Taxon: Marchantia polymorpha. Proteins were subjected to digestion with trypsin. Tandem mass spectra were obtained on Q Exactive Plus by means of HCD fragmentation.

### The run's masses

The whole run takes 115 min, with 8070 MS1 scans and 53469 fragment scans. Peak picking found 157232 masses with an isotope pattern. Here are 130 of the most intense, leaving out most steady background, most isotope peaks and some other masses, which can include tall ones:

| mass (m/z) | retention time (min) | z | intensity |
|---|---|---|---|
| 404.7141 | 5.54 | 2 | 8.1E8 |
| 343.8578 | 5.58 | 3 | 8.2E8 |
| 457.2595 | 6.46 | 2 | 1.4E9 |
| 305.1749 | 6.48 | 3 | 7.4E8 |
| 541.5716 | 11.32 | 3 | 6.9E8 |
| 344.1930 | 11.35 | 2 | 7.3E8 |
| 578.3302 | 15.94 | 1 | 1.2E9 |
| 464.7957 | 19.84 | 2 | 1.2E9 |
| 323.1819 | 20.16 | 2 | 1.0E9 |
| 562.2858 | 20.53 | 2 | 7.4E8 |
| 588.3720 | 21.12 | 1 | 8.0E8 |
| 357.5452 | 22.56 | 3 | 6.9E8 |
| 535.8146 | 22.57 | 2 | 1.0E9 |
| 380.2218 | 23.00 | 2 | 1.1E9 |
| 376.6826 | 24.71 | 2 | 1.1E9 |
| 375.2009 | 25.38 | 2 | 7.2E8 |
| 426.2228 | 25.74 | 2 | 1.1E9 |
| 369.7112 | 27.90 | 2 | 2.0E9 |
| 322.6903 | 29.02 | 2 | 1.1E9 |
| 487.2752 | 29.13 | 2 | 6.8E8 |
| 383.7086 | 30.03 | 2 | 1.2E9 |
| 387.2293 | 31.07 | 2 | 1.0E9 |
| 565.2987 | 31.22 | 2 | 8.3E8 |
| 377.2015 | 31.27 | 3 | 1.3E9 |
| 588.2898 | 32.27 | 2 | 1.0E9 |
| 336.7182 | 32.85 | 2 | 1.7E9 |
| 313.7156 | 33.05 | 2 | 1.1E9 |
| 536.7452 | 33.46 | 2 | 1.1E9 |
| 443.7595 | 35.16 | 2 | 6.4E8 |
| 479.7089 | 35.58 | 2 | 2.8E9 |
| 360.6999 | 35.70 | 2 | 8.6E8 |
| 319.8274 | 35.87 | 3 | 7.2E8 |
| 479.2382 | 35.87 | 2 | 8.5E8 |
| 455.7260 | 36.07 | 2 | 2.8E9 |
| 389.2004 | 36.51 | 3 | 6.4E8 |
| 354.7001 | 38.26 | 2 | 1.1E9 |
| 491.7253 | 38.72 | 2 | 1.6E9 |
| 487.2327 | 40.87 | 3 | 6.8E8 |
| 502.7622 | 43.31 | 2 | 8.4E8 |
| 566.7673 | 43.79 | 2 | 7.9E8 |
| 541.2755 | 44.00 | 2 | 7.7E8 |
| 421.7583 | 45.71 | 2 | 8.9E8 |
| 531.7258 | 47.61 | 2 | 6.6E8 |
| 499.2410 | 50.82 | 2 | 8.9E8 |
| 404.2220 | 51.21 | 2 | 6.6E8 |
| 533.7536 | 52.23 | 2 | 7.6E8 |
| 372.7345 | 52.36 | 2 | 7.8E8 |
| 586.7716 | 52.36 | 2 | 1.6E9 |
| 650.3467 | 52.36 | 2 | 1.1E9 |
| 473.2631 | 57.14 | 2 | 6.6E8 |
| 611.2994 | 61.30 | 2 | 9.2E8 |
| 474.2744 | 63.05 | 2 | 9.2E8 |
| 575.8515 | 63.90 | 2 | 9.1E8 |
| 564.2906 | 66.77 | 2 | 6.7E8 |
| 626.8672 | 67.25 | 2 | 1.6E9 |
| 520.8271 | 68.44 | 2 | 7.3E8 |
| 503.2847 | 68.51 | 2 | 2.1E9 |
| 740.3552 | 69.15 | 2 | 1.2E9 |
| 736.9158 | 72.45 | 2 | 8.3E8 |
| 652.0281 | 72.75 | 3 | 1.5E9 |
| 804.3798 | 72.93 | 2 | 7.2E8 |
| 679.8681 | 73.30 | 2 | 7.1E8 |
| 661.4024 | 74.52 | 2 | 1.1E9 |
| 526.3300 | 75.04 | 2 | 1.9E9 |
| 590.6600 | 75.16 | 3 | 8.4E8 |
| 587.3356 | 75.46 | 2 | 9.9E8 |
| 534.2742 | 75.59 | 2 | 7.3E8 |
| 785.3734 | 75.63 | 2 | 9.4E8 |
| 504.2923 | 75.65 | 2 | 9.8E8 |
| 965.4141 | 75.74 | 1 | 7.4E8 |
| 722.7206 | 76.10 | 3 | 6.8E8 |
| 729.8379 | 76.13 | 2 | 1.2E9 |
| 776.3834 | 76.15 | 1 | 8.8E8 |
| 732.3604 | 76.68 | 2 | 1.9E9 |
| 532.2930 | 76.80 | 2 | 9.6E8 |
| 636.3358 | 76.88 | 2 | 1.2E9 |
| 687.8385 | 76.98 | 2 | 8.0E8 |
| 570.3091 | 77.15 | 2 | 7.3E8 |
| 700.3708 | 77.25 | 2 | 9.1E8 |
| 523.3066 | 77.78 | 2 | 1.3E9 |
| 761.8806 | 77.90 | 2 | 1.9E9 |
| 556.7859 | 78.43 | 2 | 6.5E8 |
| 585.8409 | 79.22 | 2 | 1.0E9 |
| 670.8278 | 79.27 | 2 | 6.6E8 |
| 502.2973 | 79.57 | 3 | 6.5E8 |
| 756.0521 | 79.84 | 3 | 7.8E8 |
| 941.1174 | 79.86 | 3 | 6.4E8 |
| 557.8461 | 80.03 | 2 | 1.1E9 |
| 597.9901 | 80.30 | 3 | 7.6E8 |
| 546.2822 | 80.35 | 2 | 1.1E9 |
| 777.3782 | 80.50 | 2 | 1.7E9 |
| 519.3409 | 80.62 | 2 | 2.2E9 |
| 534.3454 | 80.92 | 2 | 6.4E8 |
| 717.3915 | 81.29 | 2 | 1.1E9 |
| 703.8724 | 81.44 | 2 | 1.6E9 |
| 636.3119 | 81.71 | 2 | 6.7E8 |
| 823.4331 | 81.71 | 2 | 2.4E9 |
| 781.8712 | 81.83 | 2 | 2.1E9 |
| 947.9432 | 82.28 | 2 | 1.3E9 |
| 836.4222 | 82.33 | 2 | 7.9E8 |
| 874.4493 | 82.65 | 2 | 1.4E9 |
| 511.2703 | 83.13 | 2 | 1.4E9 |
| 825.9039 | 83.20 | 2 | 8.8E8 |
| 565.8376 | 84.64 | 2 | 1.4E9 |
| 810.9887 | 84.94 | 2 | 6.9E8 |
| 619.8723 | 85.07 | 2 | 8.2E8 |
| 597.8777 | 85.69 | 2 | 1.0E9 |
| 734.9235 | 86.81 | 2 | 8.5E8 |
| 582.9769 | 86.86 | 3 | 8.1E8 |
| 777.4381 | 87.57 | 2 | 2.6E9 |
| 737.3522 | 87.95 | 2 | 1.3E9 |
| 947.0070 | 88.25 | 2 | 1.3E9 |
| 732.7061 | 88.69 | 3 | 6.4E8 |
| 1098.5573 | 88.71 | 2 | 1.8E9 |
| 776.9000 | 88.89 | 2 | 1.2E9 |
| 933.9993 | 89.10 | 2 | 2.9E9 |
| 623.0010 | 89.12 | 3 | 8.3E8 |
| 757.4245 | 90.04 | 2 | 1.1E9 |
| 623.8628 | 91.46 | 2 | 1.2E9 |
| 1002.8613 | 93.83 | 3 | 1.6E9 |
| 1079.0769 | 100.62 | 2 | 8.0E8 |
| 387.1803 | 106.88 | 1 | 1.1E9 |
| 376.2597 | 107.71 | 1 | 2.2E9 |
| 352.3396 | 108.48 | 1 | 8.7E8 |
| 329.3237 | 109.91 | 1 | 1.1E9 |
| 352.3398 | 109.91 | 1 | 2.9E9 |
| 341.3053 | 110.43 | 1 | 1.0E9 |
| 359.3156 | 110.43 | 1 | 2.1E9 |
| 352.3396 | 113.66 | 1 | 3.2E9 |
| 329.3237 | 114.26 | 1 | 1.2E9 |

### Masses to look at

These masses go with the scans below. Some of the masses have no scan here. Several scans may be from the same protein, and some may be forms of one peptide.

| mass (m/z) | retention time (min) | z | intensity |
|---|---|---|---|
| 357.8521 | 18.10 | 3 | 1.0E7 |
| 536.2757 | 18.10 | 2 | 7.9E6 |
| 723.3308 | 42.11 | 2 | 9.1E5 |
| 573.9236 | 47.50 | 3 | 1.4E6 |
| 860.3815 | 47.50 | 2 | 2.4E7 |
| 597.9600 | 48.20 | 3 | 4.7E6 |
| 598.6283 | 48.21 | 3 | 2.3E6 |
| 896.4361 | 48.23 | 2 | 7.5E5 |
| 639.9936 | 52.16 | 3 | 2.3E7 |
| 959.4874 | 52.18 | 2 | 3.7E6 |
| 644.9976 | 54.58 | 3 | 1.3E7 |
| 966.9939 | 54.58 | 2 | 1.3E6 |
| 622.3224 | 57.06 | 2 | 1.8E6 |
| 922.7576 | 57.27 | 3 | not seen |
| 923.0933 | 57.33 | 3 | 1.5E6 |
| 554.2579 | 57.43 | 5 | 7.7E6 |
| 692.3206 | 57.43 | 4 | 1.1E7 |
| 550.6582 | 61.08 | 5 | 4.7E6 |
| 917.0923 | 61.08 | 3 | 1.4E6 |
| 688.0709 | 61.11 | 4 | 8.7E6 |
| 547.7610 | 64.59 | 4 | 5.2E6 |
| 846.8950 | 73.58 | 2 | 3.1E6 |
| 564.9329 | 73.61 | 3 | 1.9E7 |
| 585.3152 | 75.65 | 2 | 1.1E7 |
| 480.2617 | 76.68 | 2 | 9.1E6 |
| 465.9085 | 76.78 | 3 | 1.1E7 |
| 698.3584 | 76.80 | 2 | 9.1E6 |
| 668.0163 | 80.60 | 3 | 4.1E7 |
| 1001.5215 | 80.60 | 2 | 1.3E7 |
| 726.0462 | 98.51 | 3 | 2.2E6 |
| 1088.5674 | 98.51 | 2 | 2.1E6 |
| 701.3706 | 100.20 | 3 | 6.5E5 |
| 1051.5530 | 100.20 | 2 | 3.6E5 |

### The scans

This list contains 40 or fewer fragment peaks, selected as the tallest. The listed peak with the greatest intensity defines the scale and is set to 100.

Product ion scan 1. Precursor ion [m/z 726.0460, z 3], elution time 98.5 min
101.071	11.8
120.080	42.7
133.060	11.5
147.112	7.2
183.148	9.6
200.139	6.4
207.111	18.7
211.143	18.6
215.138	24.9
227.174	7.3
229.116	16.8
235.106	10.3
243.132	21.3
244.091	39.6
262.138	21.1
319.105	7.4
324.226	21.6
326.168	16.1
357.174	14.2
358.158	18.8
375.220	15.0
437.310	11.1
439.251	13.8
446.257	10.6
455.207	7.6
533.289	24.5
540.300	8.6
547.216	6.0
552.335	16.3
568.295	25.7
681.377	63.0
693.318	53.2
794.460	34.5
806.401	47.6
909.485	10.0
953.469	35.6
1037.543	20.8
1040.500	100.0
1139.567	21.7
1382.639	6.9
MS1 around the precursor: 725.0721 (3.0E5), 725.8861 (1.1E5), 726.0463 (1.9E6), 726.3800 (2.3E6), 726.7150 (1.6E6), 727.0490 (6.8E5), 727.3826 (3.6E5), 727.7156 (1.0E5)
Likeliest peptide: LEDPLLLDQVSFLC(cam)SALDK (high)
Ions assigned: 101.071 (imm Q), 120.080 (imm F), 147.112 (y1), 183.148 (PL-28 internal), 207.111 (SF-28 internal), 211.143 (PL internal), 215.138 (a2), 227.174 (LL internal), 229.116 (LD internal), 235.106 (SF internal), 243.132 (b2), 244.091 (DQ internal), 262.138 (y2), 319.105 (C(cam)SA internal), 324.226 (PLL internal), 326.168 (DPL internal), 357.174 (LDQ internal), 358.158 (b3), 375.220 (y3), 437.310 (PLLL internal), 439.251 (DPLL internal), 446.257 (y4), 455.207 (b4), 533.289 (y5), 540.300 (a5), 552.335 (PLLLD internal), 568.295 (b5), 681.377 (b6), 693.318 (y6), 794.460 (b7), 806.401 (y7), 909.485 (b8), 953.469 (y8), 1037.543 (b9), 1040.500 (y9), 1139.567 (y10), 1382.639 (y12)

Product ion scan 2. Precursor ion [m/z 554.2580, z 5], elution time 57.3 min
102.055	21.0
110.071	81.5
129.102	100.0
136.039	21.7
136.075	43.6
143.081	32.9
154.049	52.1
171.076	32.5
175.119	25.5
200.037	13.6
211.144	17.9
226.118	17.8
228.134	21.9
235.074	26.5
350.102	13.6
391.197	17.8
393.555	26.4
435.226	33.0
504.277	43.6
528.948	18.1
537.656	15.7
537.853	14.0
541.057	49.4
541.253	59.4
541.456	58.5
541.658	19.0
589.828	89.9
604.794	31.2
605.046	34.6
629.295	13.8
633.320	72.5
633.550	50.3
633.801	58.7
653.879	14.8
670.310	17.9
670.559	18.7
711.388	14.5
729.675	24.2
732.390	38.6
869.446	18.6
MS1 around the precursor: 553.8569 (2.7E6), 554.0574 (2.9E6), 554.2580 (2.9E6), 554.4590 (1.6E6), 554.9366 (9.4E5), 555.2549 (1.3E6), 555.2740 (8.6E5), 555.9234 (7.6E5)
Likeliest peptide: SM(ox)DTKDDENEYDKPIVHVESIER at M+2 (fairly high)
Ions assigned: 102.055 (imm E), 110.071 (imm H), 136.075 (imm Y), 171.076 (b2-64), 175.119 (y1), 211.144 (PI internal), 235.074 (b2), 350.102 (b3), 393.555 (y10(3+)), 435.226 (y7(2+)), 504.277 (y4), 528.948 (y13(3+)), 541.057 (prec-64(5+)), 541.253 (prec-64(5+) 13C), 541.456 (prec-64(5+) 13C2), 541.658 (prec-64(5+) 13C3), 589.828 (y10(2+)), 633.320 (y5), 653.879 (y11(2+)), 711.388 (y12(2+)), 729.675 (y18(3+)), 732.390 (y6), 869.446 (y7)

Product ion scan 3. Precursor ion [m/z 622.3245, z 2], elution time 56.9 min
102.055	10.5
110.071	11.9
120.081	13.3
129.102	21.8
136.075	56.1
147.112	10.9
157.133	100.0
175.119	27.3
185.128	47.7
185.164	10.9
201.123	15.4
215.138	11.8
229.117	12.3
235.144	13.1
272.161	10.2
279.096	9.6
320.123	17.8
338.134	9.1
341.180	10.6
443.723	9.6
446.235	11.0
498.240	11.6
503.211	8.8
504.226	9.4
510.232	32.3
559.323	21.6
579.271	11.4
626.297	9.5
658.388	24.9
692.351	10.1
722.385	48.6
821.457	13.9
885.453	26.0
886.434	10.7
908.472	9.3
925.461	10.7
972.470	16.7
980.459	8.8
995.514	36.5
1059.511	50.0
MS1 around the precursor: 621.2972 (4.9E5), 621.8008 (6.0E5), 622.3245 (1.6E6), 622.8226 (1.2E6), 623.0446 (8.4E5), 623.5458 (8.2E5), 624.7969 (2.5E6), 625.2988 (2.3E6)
Likeliest peptide: AISSYVISM(ox)TR (fairly high)
Ions assigned: 136.075 (imm Y), 157.133 (a2), 175.119 (y1), 185.128 (b2), 201.123 (IS internal), 272.161 (b3), 320.123 (SSY-18 internal), 338.134 (SSY internal), 341.180 (b4-18), 446.235 (y4-64), 510.232 (y4), 559.323 (y5-64), 658.388 (y6-64), 722.385 (y6), 885.453 (y7), 972.470 (y8), 995.514 (y9-64), 1059.511 (y9)

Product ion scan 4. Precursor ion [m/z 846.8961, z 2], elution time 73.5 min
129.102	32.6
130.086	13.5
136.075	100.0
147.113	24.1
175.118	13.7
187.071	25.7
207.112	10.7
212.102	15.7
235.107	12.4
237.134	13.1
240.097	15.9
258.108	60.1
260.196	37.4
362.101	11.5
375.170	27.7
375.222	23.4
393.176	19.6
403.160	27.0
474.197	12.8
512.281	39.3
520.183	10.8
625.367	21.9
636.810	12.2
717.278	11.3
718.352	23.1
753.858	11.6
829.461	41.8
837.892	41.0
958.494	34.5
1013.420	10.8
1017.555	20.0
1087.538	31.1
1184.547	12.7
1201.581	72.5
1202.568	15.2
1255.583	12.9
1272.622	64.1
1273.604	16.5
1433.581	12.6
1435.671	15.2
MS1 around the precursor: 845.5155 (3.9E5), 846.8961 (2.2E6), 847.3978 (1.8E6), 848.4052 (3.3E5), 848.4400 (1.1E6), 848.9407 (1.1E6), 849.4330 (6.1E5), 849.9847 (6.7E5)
Likeliest peptide: EGAYANEEGFLHDLK (high)
Ions assigned: 129.102 (y1-18), 130.086 (y1-17), 136.075 (imm Y), 147.113 (y1), 187.071 (b2), 207.112 (AY-28 internal), 235.107 (AY internal), 240.097 (b3-18), 258.108 (b3), 260.196 (y2), 375.222 (y3), 403.160 (b4-18), 474.197 (b5-18), 512.281 (y4), 625.367 (y5), 636.810 (y11(2+)), 717.278 (b7-18), 718.352 (y12(2+)), 753.858 (y13(2+)), 829.461 (y7), 837.892 (prec-18(2+)), 958.494 (y8), 1087.538 (y9), 1184.547 (y10-17), 1201.581 (y10), 1255.583 (y11-17), 1272.622 (y11), 1433.581 (b13), 1435.671 (y12)

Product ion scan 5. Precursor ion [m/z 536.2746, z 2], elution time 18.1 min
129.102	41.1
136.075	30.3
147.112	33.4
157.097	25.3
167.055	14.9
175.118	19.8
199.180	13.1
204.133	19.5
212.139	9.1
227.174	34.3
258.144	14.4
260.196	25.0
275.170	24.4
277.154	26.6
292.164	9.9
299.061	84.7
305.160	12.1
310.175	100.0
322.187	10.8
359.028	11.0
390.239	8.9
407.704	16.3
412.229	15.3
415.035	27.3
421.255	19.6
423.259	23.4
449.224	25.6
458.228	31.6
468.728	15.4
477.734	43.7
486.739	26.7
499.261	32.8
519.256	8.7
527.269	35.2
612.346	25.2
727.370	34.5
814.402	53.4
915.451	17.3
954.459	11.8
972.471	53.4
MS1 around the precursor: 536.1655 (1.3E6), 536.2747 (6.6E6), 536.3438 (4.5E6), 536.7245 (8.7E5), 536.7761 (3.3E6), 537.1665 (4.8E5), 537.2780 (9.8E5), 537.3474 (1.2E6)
Likeliest peptide: VGTSDISHAGK (high)
Ions assigned: 129.102 (a2), 147.112 (y1), 157.097 (b2), 204.133 (y2), 258.144 (b3), 275.170 (y3), 407.704 (y8(2+)), 412.229 (y4), 449.224 (y9-18(2+)), 458.228 (y9(2+)), 477.734 (y10-18(2+)), 486.739 (y10(2+)), 499.261 (y5), 527.269 (prec-18(2+)), 612.346 (y6), 727.370 (y7), 814.402 (y8), 915.451 (y9), 954.459 (y10-18), 972.471 (y10)

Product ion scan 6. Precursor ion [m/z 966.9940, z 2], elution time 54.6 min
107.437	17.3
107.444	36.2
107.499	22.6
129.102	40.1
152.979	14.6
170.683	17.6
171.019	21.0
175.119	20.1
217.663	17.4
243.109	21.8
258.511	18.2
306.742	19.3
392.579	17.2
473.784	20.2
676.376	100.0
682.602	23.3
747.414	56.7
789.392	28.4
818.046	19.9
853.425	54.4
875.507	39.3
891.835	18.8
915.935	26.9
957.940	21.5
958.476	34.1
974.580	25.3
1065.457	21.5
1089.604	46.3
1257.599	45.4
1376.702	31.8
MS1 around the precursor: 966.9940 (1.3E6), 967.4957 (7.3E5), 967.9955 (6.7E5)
Likeliest peptide: LNQNSSAEDVKAPGVFTR (high)
Ions assigned: 175.119 (y1), 243.109 (NQ internal), 676.376 (y6), 747.414 (y7), 789.392 (y15(2+)), 853.425 (y16(2+)), 875.507 (y8), 958.476 (prec-17(2+)), 974.580 (y9), 1089.604 (y10), 1257.599 (b12), 1376.702 (y13)

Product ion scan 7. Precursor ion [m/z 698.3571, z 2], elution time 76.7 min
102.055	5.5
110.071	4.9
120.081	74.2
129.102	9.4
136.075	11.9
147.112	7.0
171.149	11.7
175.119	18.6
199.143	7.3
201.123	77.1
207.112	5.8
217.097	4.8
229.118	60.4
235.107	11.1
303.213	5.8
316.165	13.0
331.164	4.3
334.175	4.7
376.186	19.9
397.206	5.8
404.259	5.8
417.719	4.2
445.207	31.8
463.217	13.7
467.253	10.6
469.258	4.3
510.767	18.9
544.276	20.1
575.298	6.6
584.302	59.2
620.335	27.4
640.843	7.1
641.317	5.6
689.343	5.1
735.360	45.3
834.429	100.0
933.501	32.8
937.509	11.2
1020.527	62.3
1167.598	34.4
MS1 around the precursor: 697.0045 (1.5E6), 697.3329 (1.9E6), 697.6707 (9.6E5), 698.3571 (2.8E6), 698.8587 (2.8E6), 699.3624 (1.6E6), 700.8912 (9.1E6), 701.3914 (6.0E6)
Likeliest peptide: DIFSVVDSETKR (high)
Ions assigned: 102.055 (imm E), 120.081 (imm F), 171.149 (VV-28 internal), 175.119 (y1), 199.143 (VV internal), 201.123 (a2), 207.112 (FS-28 internal), 217.097 (FS-18 internal), 229.118 (b2), 235.107 (FS internal), 303.213 (y2), 316.165 (FSV-18 internal), 334.175 (FSV internal), 376.186 (b3), 404.259 (y3), 417.719 (y7(2+)), 445.207 (b4-18), 463.217 (b4), 467.253 (y8(2+)), 510.767 (y9(2+)), 544.276 (b5-18), 575.298 (y10-18(2+)), 584.302 (y10(2+)), 620.335 (y5), 640.843 (y11(2+)), 735.360 (y6), 834.429 (y7), 933.501 (y8), 1020.527 (y9), 1167.598 (y10)

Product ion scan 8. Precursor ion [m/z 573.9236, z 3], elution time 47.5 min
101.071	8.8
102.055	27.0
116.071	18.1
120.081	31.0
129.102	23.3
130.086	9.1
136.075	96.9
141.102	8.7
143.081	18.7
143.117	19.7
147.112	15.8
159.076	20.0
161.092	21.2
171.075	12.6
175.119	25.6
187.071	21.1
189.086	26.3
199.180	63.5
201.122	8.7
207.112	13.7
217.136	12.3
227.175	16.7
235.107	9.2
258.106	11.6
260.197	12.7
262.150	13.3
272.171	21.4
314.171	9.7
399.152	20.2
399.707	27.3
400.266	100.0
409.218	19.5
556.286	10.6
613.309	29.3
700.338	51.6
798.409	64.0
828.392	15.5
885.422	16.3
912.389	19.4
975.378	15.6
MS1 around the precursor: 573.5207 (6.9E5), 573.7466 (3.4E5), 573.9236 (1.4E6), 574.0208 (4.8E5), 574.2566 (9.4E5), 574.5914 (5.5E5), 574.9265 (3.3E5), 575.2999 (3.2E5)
Likeliest peptide: STSGGETNTGQSGFFSR (high)
Ions assigned: 101.071 (imm Q), 102.055 (imm E), 120.081 (imm F), 161.092 (a2), 171.075 (b2-18), 175.119 (y1), 189.086 (b2), 258.106 (b3-18), 262.150 (y2), 409.218 (y3), 556.286 (y4), 613.309 (y5), 700.338 (y6), 828.392 (y7), 885.422 (y8)

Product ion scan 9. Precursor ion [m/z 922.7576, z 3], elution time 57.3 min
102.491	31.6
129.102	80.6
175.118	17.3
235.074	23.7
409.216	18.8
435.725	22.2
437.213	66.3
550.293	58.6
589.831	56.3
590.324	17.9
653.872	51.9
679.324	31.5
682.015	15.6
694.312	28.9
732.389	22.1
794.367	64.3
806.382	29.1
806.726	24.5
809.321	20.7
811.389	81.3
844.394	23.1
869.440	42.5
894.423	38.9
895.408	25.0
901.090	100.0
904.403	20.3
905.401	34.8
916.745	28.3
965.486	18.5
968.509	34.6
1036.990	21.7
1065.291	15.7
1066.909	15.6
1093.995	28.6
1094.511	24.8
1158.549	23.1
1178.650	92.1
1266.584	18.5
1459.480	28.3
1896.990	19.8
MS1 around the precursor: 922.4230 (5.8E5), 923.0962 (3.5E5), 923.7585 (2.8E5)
Likeliest peptide: SM(ox)DTKDDEN(deam)EYDKPIVHVESIER (medium)
Ions assigned: 175.118 (y1), 235.074 (b2), 589.831 (y10(2+)), 653.872 (y11(2+)), 732.389 (y6), 806.382 (y20(3+)), 869.440 (y7), 916.745 (prec-18(3+)), 968.509 (y8), 1036.990 (y17(2+)), 1094.511 (y18(2+)), 1158.549 (y19(2+)), 1178.650 (y10), 1266.584 (y21(2+))

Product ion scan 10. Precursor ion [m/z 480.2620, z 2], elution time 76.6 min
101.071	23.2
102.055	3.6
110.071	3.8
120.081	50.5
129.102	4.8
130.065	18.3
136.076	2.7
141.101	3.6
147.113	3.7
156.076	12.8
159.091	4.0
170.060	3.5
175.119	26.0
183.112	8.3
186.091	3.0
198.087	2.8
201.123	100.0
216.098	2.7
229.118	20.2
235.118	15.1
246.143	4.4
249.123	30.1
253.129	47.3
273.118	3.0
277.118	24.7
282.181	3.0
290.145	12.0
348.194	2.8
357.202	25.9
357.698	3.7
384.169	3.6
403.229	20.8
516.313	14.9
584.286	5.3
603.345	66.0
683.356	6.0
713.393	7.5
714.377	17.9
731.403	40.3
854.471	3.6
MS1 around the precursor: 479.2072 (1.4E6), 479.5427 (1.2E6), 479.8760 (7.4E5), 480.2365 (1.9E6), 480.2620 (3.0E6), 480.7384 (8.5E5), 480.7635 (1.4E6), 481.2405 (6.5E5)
Likeliest peptide: DLQSLLDR (high)
Ions assigned: 101.071 (imm Q), 175.119 (y1), 198.087 (QS-18 internal), 201.123 (a2), 216.098 (QS internal), 229.118 (b2), 273.118 (y2-17), 290.145 (y2), 357.202 (y6-18(2+)), 403.229 (y3), 516.313 (y4), 603.345 (y5), 713.393 (y6-18), 714.377 (y6-17), 731.403 (y6)

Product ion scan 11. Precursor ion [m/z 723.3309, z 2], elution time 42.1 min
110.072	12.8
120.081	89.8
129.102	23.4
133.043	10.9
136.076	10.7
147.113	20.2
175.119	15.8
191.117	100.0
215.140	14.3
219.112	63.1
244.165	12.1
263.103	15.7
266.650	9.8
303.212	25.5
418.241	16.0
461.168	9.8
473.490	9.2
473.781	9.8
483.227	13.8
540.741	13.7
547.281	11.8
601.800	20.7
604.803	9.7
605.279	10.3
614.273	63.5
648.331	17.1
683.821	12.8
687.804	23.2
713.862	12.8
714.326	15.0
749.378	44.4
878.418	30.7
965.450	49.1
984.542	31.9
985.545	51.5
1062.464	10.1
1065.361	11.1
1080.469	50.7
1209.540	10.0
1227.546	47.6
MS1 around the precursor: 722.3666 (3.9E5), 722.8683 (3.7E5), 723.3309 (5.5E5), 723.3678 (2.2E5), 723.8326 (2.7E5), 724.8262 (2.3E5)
Likeliest peptide: AFFDSETTEDRK (high)
Ions assigned: 120.081 (imm F), 129.102 (y1-18), 147.113 (y1), 191.117 (a2), 219.112 (b2), 263.103 (FD internal), 303.212 (y2), 418.241 (y3), 483.227 (y8(2+)), 540.741 (y9(2+)), 547.281 (y4), 605.279 (y10-18(2+)), 614.273 (y10(2+)), 648.331 (y5), 687.804 (y11(2+)), 714.326 (prec-18(2+)), 749.378 (y6), 878.418 (y7), 965.450 (y8), 1062.464 (y9-18), 1080.469 (y9), 1209.540 (y10-18), 1227.546 (y10)

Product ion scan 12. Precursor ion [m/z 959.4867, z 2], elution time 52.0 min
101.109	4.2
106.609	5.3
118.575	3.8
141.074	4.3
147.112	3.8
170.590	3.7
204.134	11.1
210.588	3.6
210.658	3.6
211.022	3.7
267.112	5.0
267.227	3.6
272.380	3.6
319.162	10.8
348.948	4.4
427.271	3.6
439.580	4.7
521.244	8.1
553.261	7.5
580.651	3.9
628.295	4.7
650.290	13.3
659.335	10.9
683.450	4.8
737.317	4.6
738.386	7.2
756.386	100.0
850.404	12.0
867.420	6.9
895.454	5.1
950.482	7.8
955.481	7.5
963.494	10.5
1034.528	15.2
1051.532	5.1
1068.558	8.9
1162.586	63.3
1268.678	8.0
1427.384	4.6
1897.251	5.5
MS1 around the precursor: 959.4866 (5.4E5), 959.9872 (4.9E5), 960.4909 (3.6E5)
Likeliest peptide: GAGPTHESILAQPPGSVDGK (high)
Ions assigned: 147.112 (y1), 204.134 (y2), 319.162 (y3), 521.244 (b6), 553.261 (PPGSVD internal), 650.290 (b7), 659.335 (y7), 737.317 (b8), 738.386 (y8-18), 756.386 (y8), 850.404 (b9), 867.420 (y9-17), 895.454 (y18(2+)), 950.482 (prec-18(2+)), 955.481 (y10), 963.494 (b10), 1034.528 (b11), 1051.532 (y11-17), 1068.558 (y11), 1162.586 (b12), 1268.678 (y13)

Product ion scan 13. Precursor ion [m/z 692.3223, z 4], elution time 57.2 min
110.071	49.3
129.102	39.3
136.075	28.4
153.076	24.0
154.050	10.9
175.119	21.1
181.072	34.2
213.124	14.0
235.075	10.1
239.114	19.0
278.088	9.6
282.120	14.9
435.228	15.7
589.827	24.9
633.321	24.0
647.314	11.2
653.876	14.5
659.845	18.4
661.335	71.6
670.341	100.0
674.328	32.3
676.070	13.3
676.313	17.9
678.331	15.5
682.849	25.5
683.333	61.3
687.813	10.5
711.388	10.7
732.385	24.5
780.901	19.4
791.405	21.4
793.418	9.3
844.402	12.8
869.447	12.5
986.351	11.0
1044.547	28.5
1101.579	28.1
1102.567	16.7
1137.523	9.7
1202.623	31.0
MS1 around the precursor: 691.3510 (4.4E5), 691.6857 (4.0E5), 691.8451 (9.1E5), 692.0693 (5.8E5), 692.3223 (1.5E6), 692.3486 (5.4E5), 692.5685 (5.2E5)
Likeliest peptide: SM(ox)DTKDDENEYDKPIVHVESIER at M+1 (fairly high)
Ions assigned: 110.071 (imm H), 136.075 (imm Y), 175.119 (y1), 235.075 (b2), 435.228 (y7(2+)), 589.827 (y10(2+)), 633.321 (y5), 653.876 (y11(2+)), 676.070 (prec-64(4+)), 687.813 (prec-17(4+)), 711.388 (y12(2+)), 732.385 (y6), 844.402 (y21(3+)), 869.447 (y7)

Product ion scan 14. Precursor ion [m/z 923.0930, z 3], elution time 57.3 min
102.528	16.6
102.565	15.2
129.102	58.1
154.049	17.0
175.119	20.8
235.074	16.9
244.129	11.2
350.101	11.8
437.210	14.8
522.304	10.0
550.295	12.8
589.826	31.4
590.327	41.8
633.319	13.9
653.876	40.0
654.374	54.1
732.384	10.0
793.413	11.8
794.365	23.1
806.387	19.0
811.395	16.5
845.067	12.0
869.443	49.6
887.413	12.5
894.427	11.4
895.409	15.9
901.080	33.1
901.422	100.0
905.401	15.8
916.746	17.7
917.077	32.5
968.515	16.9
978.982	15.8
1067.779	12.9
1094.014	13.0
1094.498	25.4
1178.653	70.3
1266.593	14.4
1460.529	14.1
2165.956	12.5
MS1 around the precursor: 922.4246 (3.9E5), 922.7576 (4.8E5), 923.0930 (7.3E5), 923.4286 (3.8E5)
Likeliest peptide: SM(ox)DTKDDENEYDKPIVHVESIER at M+2 (high)
Ions assigned: 175.119 (y1), 235.074 (b2), 244.129 (y4-17(2+)), 350.101 (b3), 589.826 (y10(2+)), 590.327 (y10(2+) 13C), 633.319 (y5), 653.876 (y11(2+)), 654.374 (y11(2+) 13C), 732.384 (y6), 869.443 (y7), 916.746 (prec-17(3+)), 917.077 (prec-17(3+) 13C), 968.515 (y8), 978.982 (y16(2+)), 1094.014 (y18(2+)), 1178.653 (y10)

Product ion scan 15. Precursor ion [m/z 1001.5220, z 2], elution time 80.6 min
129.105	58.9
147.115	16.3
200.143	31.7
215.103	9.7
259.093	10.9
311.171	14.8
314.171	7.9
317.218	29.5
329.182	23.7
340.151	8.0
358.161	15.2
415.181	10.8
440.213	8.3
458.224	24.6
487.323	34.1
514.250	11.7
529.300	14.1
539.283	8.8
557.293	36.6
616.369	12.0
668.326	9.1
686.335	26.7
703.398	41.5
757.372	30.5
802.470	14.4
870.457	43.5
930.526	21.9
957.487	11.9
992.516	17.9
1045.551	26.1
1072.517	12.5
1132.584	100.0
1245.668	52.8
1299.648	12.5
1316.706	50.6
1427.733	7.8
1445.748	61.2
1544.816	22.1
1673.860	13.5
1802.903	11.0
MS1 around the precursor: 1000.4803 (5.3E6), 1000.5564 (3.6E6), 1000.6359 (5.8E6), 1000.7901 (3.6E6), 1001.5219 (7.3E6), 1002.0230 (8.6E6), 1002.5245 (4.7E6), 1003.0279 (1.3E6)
Likeliest peptide: AKEEVEALSDQVSEGLGLK (high)
Ions assigned: 147.115 (y1), 259.093 (EE internal), 311.171 (b3-18), 314.171 (EAL internal), 317.218 (y3), 329.182 (b3), 340.151 (EEV-18 internal), 358.161 (EEV internal), 440.213 (b4-18), 458.224 (b4), 487.323 (y5), 529.300 (a5), 539.283 (b5-18), 557.293 (b5), 616.369 (y6), 668.326 (b6-18), 686.335 (b6), 703.398 (y7), 757.372 (b7), 802.470 (y8), 870.457 (b8), 930.526 (y9), 957.487 (b9), 992.516 (prec-18(2+)), 1045.551 (y10), 1072.517 (b10), 1132.584 (y11), 1245.668 (y12), 1299.648 (b12), 1316.706 (y13), 1427.733 (y14-18), 1445.748 (y14), 1544.816 (y15), 1673.860 (y16), 1802.903 (y17)

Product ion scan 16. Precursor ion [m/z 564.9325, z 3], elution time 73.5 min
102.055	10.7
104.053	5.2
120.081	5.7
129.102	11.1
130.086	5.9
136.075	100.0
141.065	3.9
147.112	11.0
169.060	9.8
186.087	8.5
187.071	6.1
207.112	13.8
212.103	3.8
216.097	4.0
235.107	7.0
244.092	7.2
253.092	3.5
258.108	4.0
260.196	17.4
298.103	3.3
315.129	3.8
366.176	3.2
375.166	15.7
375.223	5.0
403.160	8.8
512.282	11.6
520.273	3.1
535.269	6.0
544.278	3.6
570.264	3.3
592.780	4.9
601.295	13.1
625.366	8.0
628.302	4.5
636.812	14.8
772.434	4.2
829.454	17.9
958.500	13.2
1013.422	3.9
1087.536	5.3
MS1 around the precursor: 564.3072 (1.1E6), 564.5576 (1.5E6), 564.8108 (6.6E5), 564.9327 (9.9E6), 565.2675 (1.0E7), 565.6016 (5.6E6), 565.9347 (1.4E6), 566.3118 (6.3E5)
The same neutral mass as scan 4, at another charge and at about the same time. Shared peaks include that scan's y2, y3, y4, y5, y7, y8, y9 and y11(2+).
Likeliest peptide: EGAYANEEGFLHDLK (high)
Ions assigned: 102.055 (a1), 120.081 (imm F), 129.102 (y1-18), 130.086 (y1-17), 136.075 (imm Y), 147.112 (y1), 169.060 (b2-18), 186.087 (AN internal), 187.071 (b2), 207.112 (AY-28 internal), 216.097 (NE-28 internal), 235.107 (AY internal), 244.092 (NE internal), 253.092 (HD internal), 258.108 (b3), 260.196 (y2), 315.129 (ANE internal), 366.176 (LHD internal), 375.223 (y3), 403.160 (b4-18), 512.282 (y4), 535.269 (y9-18(2+)), 544.278 (y9(2+)), 592.780 (y10-17(2+)), 601.295 (y10(2+)), 625.366 (y5), 628.302 (y11-17(2+)), 636.812 (y11(2+)), 772.434 (y6), 829.454 (y7), 958.500 (y8), 1087.536 (y9)

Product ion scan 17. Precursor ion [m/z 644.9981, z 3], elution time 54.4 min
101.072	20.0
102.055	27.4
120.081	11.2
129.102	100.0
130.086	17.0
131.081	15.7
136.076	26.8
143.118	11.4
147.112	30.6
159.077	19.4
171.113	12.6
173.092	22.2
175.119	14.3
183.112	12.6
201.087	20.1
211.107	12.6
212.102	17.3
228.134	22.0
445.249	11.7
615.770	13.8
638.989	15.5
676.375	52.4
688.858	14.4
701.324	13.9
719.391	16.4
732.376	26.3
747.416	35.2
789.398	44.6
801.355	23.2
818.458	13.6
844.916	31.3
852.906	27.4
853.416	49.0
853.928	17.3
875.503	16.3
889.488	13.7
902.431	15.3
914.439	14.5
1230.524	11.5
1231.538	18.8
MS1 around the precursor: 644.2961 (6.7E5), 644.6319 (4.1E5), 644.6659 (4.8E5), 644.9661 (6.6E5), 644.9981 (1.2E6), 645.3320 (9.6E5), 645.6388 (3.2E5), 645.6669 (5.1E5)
The same neutral mass as scan 6, in a different charge state and at about the same time. Recurring here: scan 6's y1, y6, y7, y8, y15(2+) and y16(2+).
Likeliest peptide: LNQNSSAEDVKAPGVFTR (fairly high)
Ions assigned: 101.072 (imm Q), 102.055 (imm E), 120.081 (imm F), 175.119 (y1), 211.107 (b2-17), 228.134 (b2), 638.989 (prec-18(3+)), 676.375 (y6), 688.858 (y13(2+)), 732.376 (y14(2+)), 747.416 (y7), 789.398 (y15(2+)), 844.916 (y16-17(2+)), 853.416 (y16(2+)), 875.503 (y8)

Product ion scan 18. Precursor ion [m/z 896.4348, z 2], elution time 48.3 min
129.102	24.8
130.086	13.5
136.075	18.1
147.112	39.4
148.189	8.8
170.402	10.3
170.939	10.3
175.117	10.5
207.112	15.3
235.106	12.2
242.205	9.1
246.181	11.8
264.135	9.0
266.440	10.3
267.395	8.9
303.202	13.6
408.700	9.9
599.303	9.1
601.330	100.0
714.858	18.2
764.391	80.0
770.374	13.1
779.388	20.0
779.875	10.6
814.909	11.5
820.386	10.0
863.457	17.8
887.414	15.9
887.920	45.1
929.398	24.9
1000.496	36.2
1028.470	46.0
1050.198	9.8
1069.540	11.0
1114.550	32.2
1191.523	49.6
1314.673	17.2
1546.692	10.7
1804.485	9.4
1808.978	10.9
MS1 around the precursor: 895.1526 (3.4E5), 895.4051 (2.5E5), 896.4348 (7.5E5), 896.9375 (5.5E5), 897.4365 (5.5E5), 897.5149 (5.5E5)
Likeliest peptide: YAENSLNHVYPNSGVK (high)
Ions assigned: 129.102 (y1-18), 130.086 (y1-17), 136.075 (imm Y), 147.112 (y1), 207.112 (a2), 235.106 (b2), 246.181 (y2), 303.202 (y3), 601.330 (y6), 714.858 (y13(2+)), 764.391 (y7), 770.374 (y14-18(2+)), 779.388 (y14(2+)), 814.909 (y15(2+)), 863.457 (y8), 887.414 (prec-18(2+)), 887.920 (prec-17(2+)), 929.398 (b8), 1000.496 (y9), 1028.470 (b9), 1114.550 (y10), 1191.523 (b10), 1314.673 (y12), 1546.692 (b14)

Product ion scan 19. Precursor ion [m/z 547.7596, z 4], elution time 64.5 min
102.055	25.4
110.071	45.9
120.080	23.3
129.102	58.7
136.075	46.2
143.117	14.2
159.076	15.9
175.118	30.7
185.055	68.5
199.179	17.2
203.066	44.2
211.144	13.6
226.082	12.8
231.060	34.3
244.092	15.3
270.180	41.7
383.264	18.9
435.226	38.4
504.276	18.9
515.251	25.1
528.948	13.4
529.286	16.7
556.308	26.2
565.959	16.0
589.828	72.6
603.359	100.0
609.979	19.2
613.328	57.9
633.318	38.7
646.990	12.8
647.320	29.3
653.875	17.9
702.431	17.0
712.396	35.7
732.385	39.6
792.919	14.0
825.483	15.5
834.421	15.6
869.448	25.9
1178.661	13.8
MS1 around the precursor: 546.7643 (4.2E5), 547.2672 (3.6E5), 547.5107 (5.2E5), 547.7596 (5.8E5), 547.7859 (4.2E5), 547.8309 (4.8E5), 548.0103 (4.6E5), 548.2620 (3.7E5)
Likeliest peptide: DDENEYDKPIVHVESIER at M+1 (fairly high) / DDEN(deam)EYDKPIVHVESIER (very low)
The extra dalton could be deamidation or an isotope peak.
Ions assigned under the best match: 102.055 (imm E), 110.071 (imm H), 136.075 (imm Y), 175.118 (y1), 203.066 (a2), 211.144 (PI internal), 226.082 (EN-18 internal), 231.060 (b2), 244.092 (EN internal), 435.226 (y7(2+)), 504.276 (y4), 528.948 (y13(3+)), 529.286 (y13(3+) 13C), 589.828 (y10(2+)), 609.979 (y15(3+)), 633.318 (y5), 653.875 (y11(2+)), 732.385 (y6), 792.919 (y13(2+)), 869.448 (y7)

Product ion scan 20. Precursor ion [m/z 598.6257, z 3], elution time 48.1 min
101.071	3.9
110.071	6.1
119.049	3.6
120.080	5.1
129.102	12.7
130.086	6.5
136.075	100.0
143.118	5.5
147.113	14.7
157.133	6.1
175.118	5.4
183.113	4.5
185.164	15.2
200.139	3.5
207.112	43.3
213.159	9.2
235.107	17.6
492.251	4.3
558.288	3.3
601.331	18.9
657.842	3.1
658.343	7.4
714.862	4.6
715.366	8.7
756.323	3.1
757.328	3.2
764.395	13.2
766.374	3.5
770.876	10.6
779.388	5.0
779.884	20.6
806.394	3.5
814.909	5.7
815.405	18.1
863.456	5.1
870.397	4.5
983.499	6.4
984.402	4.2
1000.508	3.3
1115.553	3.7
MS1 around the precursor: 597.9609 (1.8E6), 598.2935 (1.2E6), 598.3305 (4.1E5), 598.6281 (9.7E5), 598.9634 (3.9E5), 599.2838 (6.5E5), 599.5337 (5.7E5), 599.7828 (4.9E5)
Likeliest peptide: YAENSLNHVYPNSGVK at M+2 (medium) / YAENSLN(deam)HVYPNSGVK at M+1 (very low) / YAEN(deam)SLNHVYPNSGVK at M+1 (very low)
The extra dalton could be deamidation or an isotope peak.
Ions assigned under the best match: 110.071 (imm H), 129.102 (y1-18), 130.086 (y1-17), 136.075 (imm Y), 147.113 (y1), 207.112 (a2), 235.107 (b2), 492.251 (y9-17(2+)), 601.331 (y6), 657.842 (y12(2+)), 658.343 (y12(2+) 13C), 714.862 (y13(2+)), 715.366 (y13(2+) 13C), 764.395 (y7), 770.876 (y14-17(2+)), 779.388 (y14(2+)), 779.884 (y14(2+) 13C), 806.394 (y15-17(2+)), 814.909 (y15(2+)), 815.405 (y15(2+) 13C), 863.456 (y8), 983.499 (y9-17), 1000.508 (y9)

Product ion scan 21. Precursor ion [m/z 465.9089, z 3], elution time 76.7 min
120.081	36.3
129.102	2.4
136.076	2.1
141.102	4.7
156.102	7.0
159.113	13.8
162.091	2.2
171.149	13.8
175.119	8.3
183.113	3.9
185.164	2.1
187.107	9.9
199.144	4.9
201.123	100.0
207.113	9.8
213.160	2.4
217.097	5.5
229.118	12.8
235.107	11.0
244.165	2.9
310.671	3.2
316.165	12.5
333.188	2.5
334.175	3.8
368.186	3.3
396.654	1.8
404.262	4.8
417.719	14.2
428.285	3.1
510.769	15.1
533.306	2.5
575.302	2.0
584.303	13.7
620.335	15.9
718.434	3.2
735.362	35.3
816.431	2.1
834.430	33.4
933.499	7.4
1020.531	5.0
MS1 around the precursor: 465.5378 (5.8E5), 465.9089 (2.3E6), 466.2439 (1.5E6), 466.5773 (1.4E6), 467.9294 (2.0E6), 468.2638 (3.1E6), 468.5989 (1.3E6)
The same neutral mass as scan 7, at another charge and at about the same time. Shared peaks include that scan's y5, y6, y7, y7(2+), y8, y9, y9(2+) and y10(2+).
Likeliest peptide: DIFSVVDSETKR (high)
Ions assigned: 120.081 (imm F), 159.113 (SV-28 internal), 171.149 (VV-28 internal), 175.119 (y1), 187.107 (SV internal), 199.144 (VV internal), 201.123 (a2), 207.113 (FS-28 internal), 217.097 (FS-18 internal), 229.118 (b2), 235.107 (FS internal), 310.671 (y5(2+)), 316.165 (FSV-18 internal), 334.175 (FSV internal), 368.186 (y6(2+)), 404.262 (y3), 417.719 (y7(2+)), 510.769 (y9(2+)), 533.306 (y4), 575.302 (y10-18(2+)), 584.303 (y10(2+)), 620.335 (y5), 735.362 (y6), 834.430 (y7), 933.499 (y8), 1020.531 (y9)

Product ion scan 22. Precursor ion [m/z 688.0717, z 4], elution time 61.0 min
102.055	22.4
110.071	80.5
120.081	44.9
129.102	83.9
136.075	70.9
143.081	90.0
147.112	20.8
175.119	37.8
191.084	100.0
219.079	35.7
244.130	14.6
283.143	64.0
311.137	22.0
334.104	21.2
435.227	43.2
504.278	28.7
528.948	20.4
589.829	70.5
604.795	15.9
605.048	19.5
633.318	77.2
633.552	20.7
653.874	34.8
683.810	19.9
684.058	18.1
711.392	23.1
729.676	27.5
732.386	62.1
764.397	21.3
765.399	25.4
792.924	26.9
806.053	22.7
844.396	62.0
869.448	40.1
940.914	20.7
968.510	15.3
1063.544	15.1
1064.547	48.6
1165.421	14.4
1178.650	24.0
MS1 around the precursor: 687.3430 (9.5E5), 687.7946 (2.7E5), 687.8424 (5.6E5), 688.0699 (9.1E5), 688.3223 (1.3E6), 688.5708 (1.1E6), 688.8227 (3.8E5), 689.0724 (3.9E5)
Likeliest peptide: SMDTKDDENEYDKPIVHVESIER (high)
Ions assigned: 102.055 (imm E), 110.071 (imm H), 136.075 (imm Y), 175.119 (y1), 191.084 (a2), 219.079 (b2), 244.130 (y4-17(2+)), 334.104 (b3), 435.227 (y7(2+)), 504.278 (y4), 528.948 (y13(3+)), 589.829 (y10(2+)), 604.795 (y20(4+)), 605.048 (y20(4+) 13C), 633.318 (y5), 633.552 (y21(4+)), 653.874 (y11(2+)), 683.810 (prec-17(4+)), 684.058 (prec-17(4+) 13C), 711.392 (y12(2+)), 729.676 (y18(3+)), 732.386 (y6), 792.924 (y13(2+)), 806.053 (y20(3+)), 844.396 (y21(3+)), 869.448 (y7), 940.914 (b16(2+)), 968.510 (y8), 1165.421 (b10), 1178.650 (y10)

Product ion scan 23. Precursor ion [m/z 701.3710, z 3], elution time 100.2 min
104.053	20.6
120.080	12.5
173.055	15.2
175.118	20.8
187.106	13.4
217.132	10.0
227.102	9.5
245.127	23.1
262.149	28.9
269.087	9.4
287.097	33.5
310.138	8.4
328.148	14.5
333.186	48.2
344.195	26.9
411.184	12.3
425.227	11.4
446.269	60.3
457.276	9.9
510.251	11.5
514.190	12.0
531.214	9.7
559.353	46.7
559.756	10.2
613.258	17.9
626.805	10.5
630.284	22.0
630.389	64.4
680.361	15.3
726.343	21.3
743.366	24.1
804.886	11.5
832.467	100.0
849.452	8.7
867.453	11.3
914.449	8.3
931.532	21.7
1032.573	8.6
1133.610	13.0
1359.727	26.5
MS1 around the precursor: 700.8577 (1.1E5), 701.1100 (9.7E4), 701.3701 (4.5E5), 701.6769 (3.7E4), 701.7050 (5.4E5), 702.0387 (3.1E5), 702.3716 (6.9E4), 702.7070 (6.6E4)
Likeliest peptide: DGNPFVLPETTVMAALLASR (high)
Ions assigned: 104.053 (imm M), 120.080 (imm F), 173.055 (b2), 175.118 (y1), 217.132 (PF-28 internal), 227.102 (PE internal), 245.127 (PF internal), 262.149 (y2), 269.087 (b3-18), 287.097 (b3), 310.138 (PET-18 internal), 328.148 (PET internal), 333.186 (y3), 344.195 (PFV internal), 446.269 (y4), 457.276 (PFVL internal), 514.190 (b5-17), 531.214 (b5), 559.353 (y5), 613.258 (b6-17), 630.284 (b6), 630.389 (y6), 680.361 (y13(2+)), 726.343 (b7-17), 743.366 (b7), 832.467 (y8), 931.532 (y9), 1032.573 (y10), 1359.727 (y13)

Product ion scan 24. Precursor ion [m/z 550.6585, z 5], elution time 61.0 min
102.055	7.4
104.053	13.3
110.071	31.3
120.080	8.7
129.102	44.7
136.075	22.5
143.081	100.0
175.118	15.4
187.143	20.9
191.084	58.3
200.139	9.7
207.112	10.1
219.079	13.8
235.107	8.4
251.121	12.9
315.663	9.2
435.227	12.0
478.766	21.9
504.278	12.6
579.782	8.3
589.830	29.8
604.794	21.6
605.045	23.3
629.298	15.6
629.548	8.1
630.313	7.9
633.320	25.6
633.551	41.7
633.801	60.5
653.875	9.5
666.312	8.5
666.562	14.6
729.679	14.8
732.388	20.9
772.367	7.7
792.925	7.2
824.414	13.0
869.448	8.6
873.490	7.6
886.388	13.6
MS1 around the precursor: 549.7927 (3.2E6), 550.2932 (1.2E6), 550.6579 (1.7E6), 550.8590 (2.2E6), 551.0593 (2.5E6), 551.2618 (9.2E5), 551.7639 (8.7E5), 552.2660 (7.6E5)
The same neutral mass as scan 22, in a different charge state and at about the same time. The peaks in common include scan 22's y5, y6, y7, y7(2+), y10(2+), y11(2+), y13(2+) and y18(3+).
Likeliest peptide: SMDTKDDENEYDKPIVHVESIER (high)
Ions assigned: 102.055 (imm E), 104.053 (imm M), 110.071 (imm H), 136.075 (imm Y), 175.118 (y1), 191.084 (a2), 219.079 (b2), 435.227 (y7(2+)), 504.278 (y4), 589.830 (y10(2+)), 633.320 (y5), 653.875 (y11(2+)), 729.679 (y18(3+)), 732.388 (y6), 772.367 (y19(3+)), 792.925 (y13(2+)), 869.448 (y7)

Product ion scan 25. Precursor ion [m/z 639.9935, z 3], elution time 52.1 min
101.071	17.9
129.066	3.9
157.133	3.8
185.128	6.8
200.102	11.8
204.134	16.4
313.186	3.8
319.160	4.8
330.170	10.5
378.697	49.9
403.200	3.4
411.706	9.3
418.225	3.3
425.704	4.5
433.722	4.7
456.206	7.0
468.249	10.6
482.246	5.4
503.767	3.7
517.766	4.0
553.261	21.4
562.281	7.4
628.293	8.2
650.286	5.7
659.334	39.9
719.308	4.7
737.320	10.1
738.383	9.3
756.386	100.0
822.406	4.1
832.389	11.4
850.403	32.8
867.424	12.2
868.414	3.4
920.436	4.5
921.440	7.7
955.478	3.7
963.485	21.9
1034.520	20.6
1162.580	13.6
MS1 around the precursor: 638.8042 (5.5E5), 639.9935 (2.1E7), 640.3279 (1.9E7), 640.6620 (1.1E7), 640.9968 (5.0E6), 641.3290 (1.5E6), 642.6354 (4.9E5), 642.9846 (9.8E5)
Same neutral mass as scan 12, in a different charge state and at about the same time. Recurring here: that scan's b10, b11, b12, y2, y3, y7, y8 and y10.
Likeliest peptide: GAGPTHESILAQPPGSVDGK (high)
Ions assigned: 101.071 (a2), 129.066 (b2), 157.133 (LA-28 internal), 185.128 (LA internal), 200.102 (AQ internal), 204.134 (y2), 313.186 (LAQ internal), 319.160 (y3), 330.170 (y7(2+)), 378.697 (y8(2+)), 418.225 (y4), 425.704 (b9(2+)), 433.722 (y9-18(2+)), 456.206 (PGSVD internal), 482.246 (b10(2+)), 517.766 (b11(2+)), 553.261 (PPGSVD internal), 562.281 (y6), 650.286 (b7), 659.334 (y7), 719.308 (b8-18), 737.320 (b8), 756.386 (y8), 822.406 (a9), 832.389 (b9-18), 850.403 (b9), 867.424 (y9-17), 955.478 (y10), 963.485 (b10), 1034.520 (b11), 1162.580 (b12)

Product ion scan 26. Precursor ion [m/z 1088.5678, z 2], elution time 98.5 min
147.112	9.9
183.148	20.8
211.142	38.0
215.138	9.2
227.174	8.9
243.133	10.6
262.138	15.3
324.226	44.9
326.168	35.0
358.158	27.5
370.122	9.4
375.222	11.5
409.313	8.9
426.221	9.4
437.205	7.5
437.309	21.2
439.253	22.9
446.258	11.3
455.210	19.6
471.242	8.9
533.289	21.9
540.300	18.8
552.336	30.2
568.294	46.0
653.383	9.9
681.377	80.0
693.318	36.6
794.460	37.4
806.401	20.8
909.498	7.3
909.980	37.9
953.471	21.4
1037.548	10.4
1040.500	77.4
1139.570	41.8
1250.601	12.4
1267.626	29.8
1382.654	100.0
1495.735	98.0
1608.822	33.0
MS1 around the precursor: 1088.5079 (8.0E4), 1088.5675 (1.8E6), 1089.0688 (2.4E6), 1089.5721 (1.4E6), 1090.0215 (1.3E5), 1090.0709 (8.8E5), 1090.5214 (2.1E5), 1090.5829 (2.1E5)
The same neutral mass as scan 1, at another charge and at about the same time. Recurring here: scan 1's y4, y5, y6, y7, y8, y9, y10 and y12.
Likeliest peptide: LEDPLLLDQVSFLC(cam)SALDK (high)
Ions assigned: 147.112 (y1), 183.148 (PL-28 internal), 211.142 (PL internal), 215.138 (a2), 227.174 (LL internal), 243.133 (b2), 262.138 (y2), 324.226 (PLL internal), 326.168 (DPL internal), 358.158 (b3), 375.222 (y3), 437.205 (b4-18), 437.309 (PLLL internal), 439.253 (DPLL internal), 446.258 (y4), 455.210 (b4), 533.289 (y5), 540.300 (a5), 552.336 (PLLLD internal), 568.294 (b5), 653.383 (a6), 681.377 (b6), 693.318 (y6), 794.460 (b7), 806.401 (y7), 909.980 (y16(2+)), 953.471 (y8), 1037.548 (b9), 1040.500 (y9), 1139.570 (y10), 1250.601 (y11-17), 1267.626 (y11), 1382.654 (y12), 1495.735 (y13), 1608.822 (y14)

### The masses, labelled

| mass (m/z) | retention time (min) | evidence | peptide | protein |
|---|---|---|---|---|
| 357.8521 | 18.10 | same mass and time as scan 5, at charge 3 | VGTSDISHAGK | Low-temperature-induced 65 kDa protein (A0A176WLX3) |
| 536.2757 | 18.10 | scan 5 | VGTSDISHAGK | Low-temperature-induced 65 kDa protein (A0A176WLX3) |
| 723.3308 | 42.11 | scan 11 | AFFDSETTEDRK | Low-temperature-induced 65 kDa protein (A0A176WLX3) |
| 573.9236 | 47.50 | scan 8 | STSGGETNTGQSGFFSR | Low-temperature-induced 65 kDa protein (A0A176WLX3) |
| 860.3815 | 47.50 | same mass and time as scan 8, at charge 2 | STSGGETNTGQSGFFSR | Low-temperature-induced 65 kDa protein (A0A176WLX3) |
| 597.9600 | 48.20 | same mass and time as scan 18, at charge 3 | YAENSLNHVYPNSGVK | phosphoenolpyruvate carboxylase (A0A2R6X8A9) |
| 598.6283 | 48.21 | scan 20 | YAENSLNHVYPNSGVK at M+2 (uncertain) | phosphoenolpyruvate carboxylase (A0A2R6X8A9) |
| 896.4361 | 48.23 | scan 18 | YAENSLNHVYPNSGVK | phosphoenolpyruvate carboxylase (A0A2R6X8A9) |
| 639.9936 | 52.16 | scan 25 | GAGPTHESILAQPPGSVDGK | phosphoenolpyruvate carboxylase (A0A2R6X8A9) |
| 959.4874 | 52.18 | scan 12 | GAGPTHESILAQPPGSVDGK | phosphoenolpyruvate carboxylase (A0A2R6X8A9) |
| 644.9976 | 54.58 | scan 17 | LNQNSSAEDVKAPGVFTR | Low-temperature-induced 65 kDa protein (A0A176WLX3) |
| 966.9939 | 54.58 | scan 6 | LNQNSSAEDVKAPGVFTR | Low-temperature-induced 65 kDa protein (A0A176WLX3) |
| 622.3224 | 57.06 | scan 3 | AISSYVISM(ox)TR | phosphoenolpyruvate carboxylase (A0A2R6X8A9) |
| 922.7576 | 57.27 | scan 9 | SM(ox)DTKDDEN(deam)EYDKPIVHVESIER (uncertain) | Low-temperature-induced 65 kDa protein (A0A176WLX3), if the peptide is right |
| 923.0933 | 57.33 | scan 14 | SM(ox)DTKDDENEYDKPIVHVESIER at M+2 | Low-temperature-induced 65 kDa protein (A0A176WLX3) |
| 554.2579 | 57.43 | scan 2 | SM(ox)DTKDDENEYDKPIVHVESIER at M+2 | Low-temperature-induced 65 kDa protein (A0A176WLX3) |
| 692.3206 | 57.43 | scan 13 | SM(ox)DTKDDENEYDKPIVHVESIER at M+1 | Low-temperature-induced 65 kDa protein (A0A176WLX3) |
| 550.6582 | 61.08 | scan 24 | SMDTKDDENEYDKPIVHVESIER | Low-temperature-induced 65 kDa protein (A0A176WLX3) |
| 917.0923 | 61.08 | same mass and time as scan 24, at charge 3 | SMDTKDDENEYDKPIVHVESIER | Low-temperature-induced 65 kDa protein (A0A176WLX3) |
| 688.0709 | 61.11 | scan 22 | SMDTKDDENEYDKPIVHVESIER | Low-temperature-induced 65 kDa protein (A0A176WLX3) |
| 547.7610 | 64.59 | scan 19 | DDENEYDKPIVHVESIER at M+1 | Low-temperature-induced 65 kDa protein (A0A176WLX3) |
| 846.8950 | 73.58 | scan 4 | EGAYANEEGFLHDLK | phosphoenolpyruvate carboxylase (A0A2R6X8A9) |
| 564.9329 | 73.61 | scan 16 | EGAYANEEGFLHDLK | phosphoenolpyruvate carboxylase (A0A2R6X8A9) |
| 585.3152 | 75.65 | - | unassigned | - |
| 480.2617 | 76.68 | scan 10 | DLQSLLDR | phosphoenolpyruvate carboxylase (A0A2R6X8A9) |
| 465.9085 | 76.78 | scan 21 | DIFSVVDSETKR | phosphoenolpyruvate carboxylase (A0A2R6X8A9) |
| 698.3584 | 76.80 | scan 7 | DIFSVVDSETKR | phosphoenolpyruvate carboxylase (A0A2R6X8A9) |
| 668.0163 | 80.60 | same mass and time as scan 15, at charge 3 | AKEEVEALSDQVSEGLGLK | Low-temperature-induced 65 kDa protein (A0A176WLX3) |
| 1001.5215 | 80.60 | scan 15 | AKEEVEALSDQVSEGLGLK | Low-temperature-induced 65 kDa protein (A0A176WLX3) |
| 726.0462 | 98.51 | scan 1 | LEDPLLLDQVSFLC(cam)SALDK | phosphoenolpyruvate carboxylase (A0A2R6X8A9) |
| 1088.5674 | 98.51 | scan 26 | LEDPLLLDQVSFLC(cam)SALDK | phosphoenolpyruvate carboxylase (A0A2R6X8A9) |
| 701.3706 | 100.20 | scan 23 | DGNPFVLPETTVMAALLASR | phosphoenolpyruvate carboxylase (A0A2R6X8A9) |
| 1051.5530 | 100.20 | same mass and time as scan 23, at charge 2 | DGNPFVLPETTVMAALLASR | phosphoenolpyruvate carboxylase (A0A2R6X8A9) |

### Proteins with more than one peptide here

- Scans 1, 3, 4, 7, 10, 12, 16, 18, 20, 21, 23, 25 and 26: 8 peptides of phosphoenolpyruvate carboxylase (MARPO_0030s0078, A0A2R6X8A9). These scans cover residues 195-206, 234-252, 360-367, 462-477, 493-512, 623-637, 756-766 and 890-909 of its 1191 residues.
- Scans 2, 5, 6, 8, 11, 13, 14, 15, 17, 19, 22 and 24: 7 peptides of Low-temperature-induced 65 kDa protein (AXG93_1921s1000, A0A176WLX3). These scans cover residues 10-32, 36-46, 175-186, 248-284 and 288-304 of its 321 residues. Scan 9 may belong here too.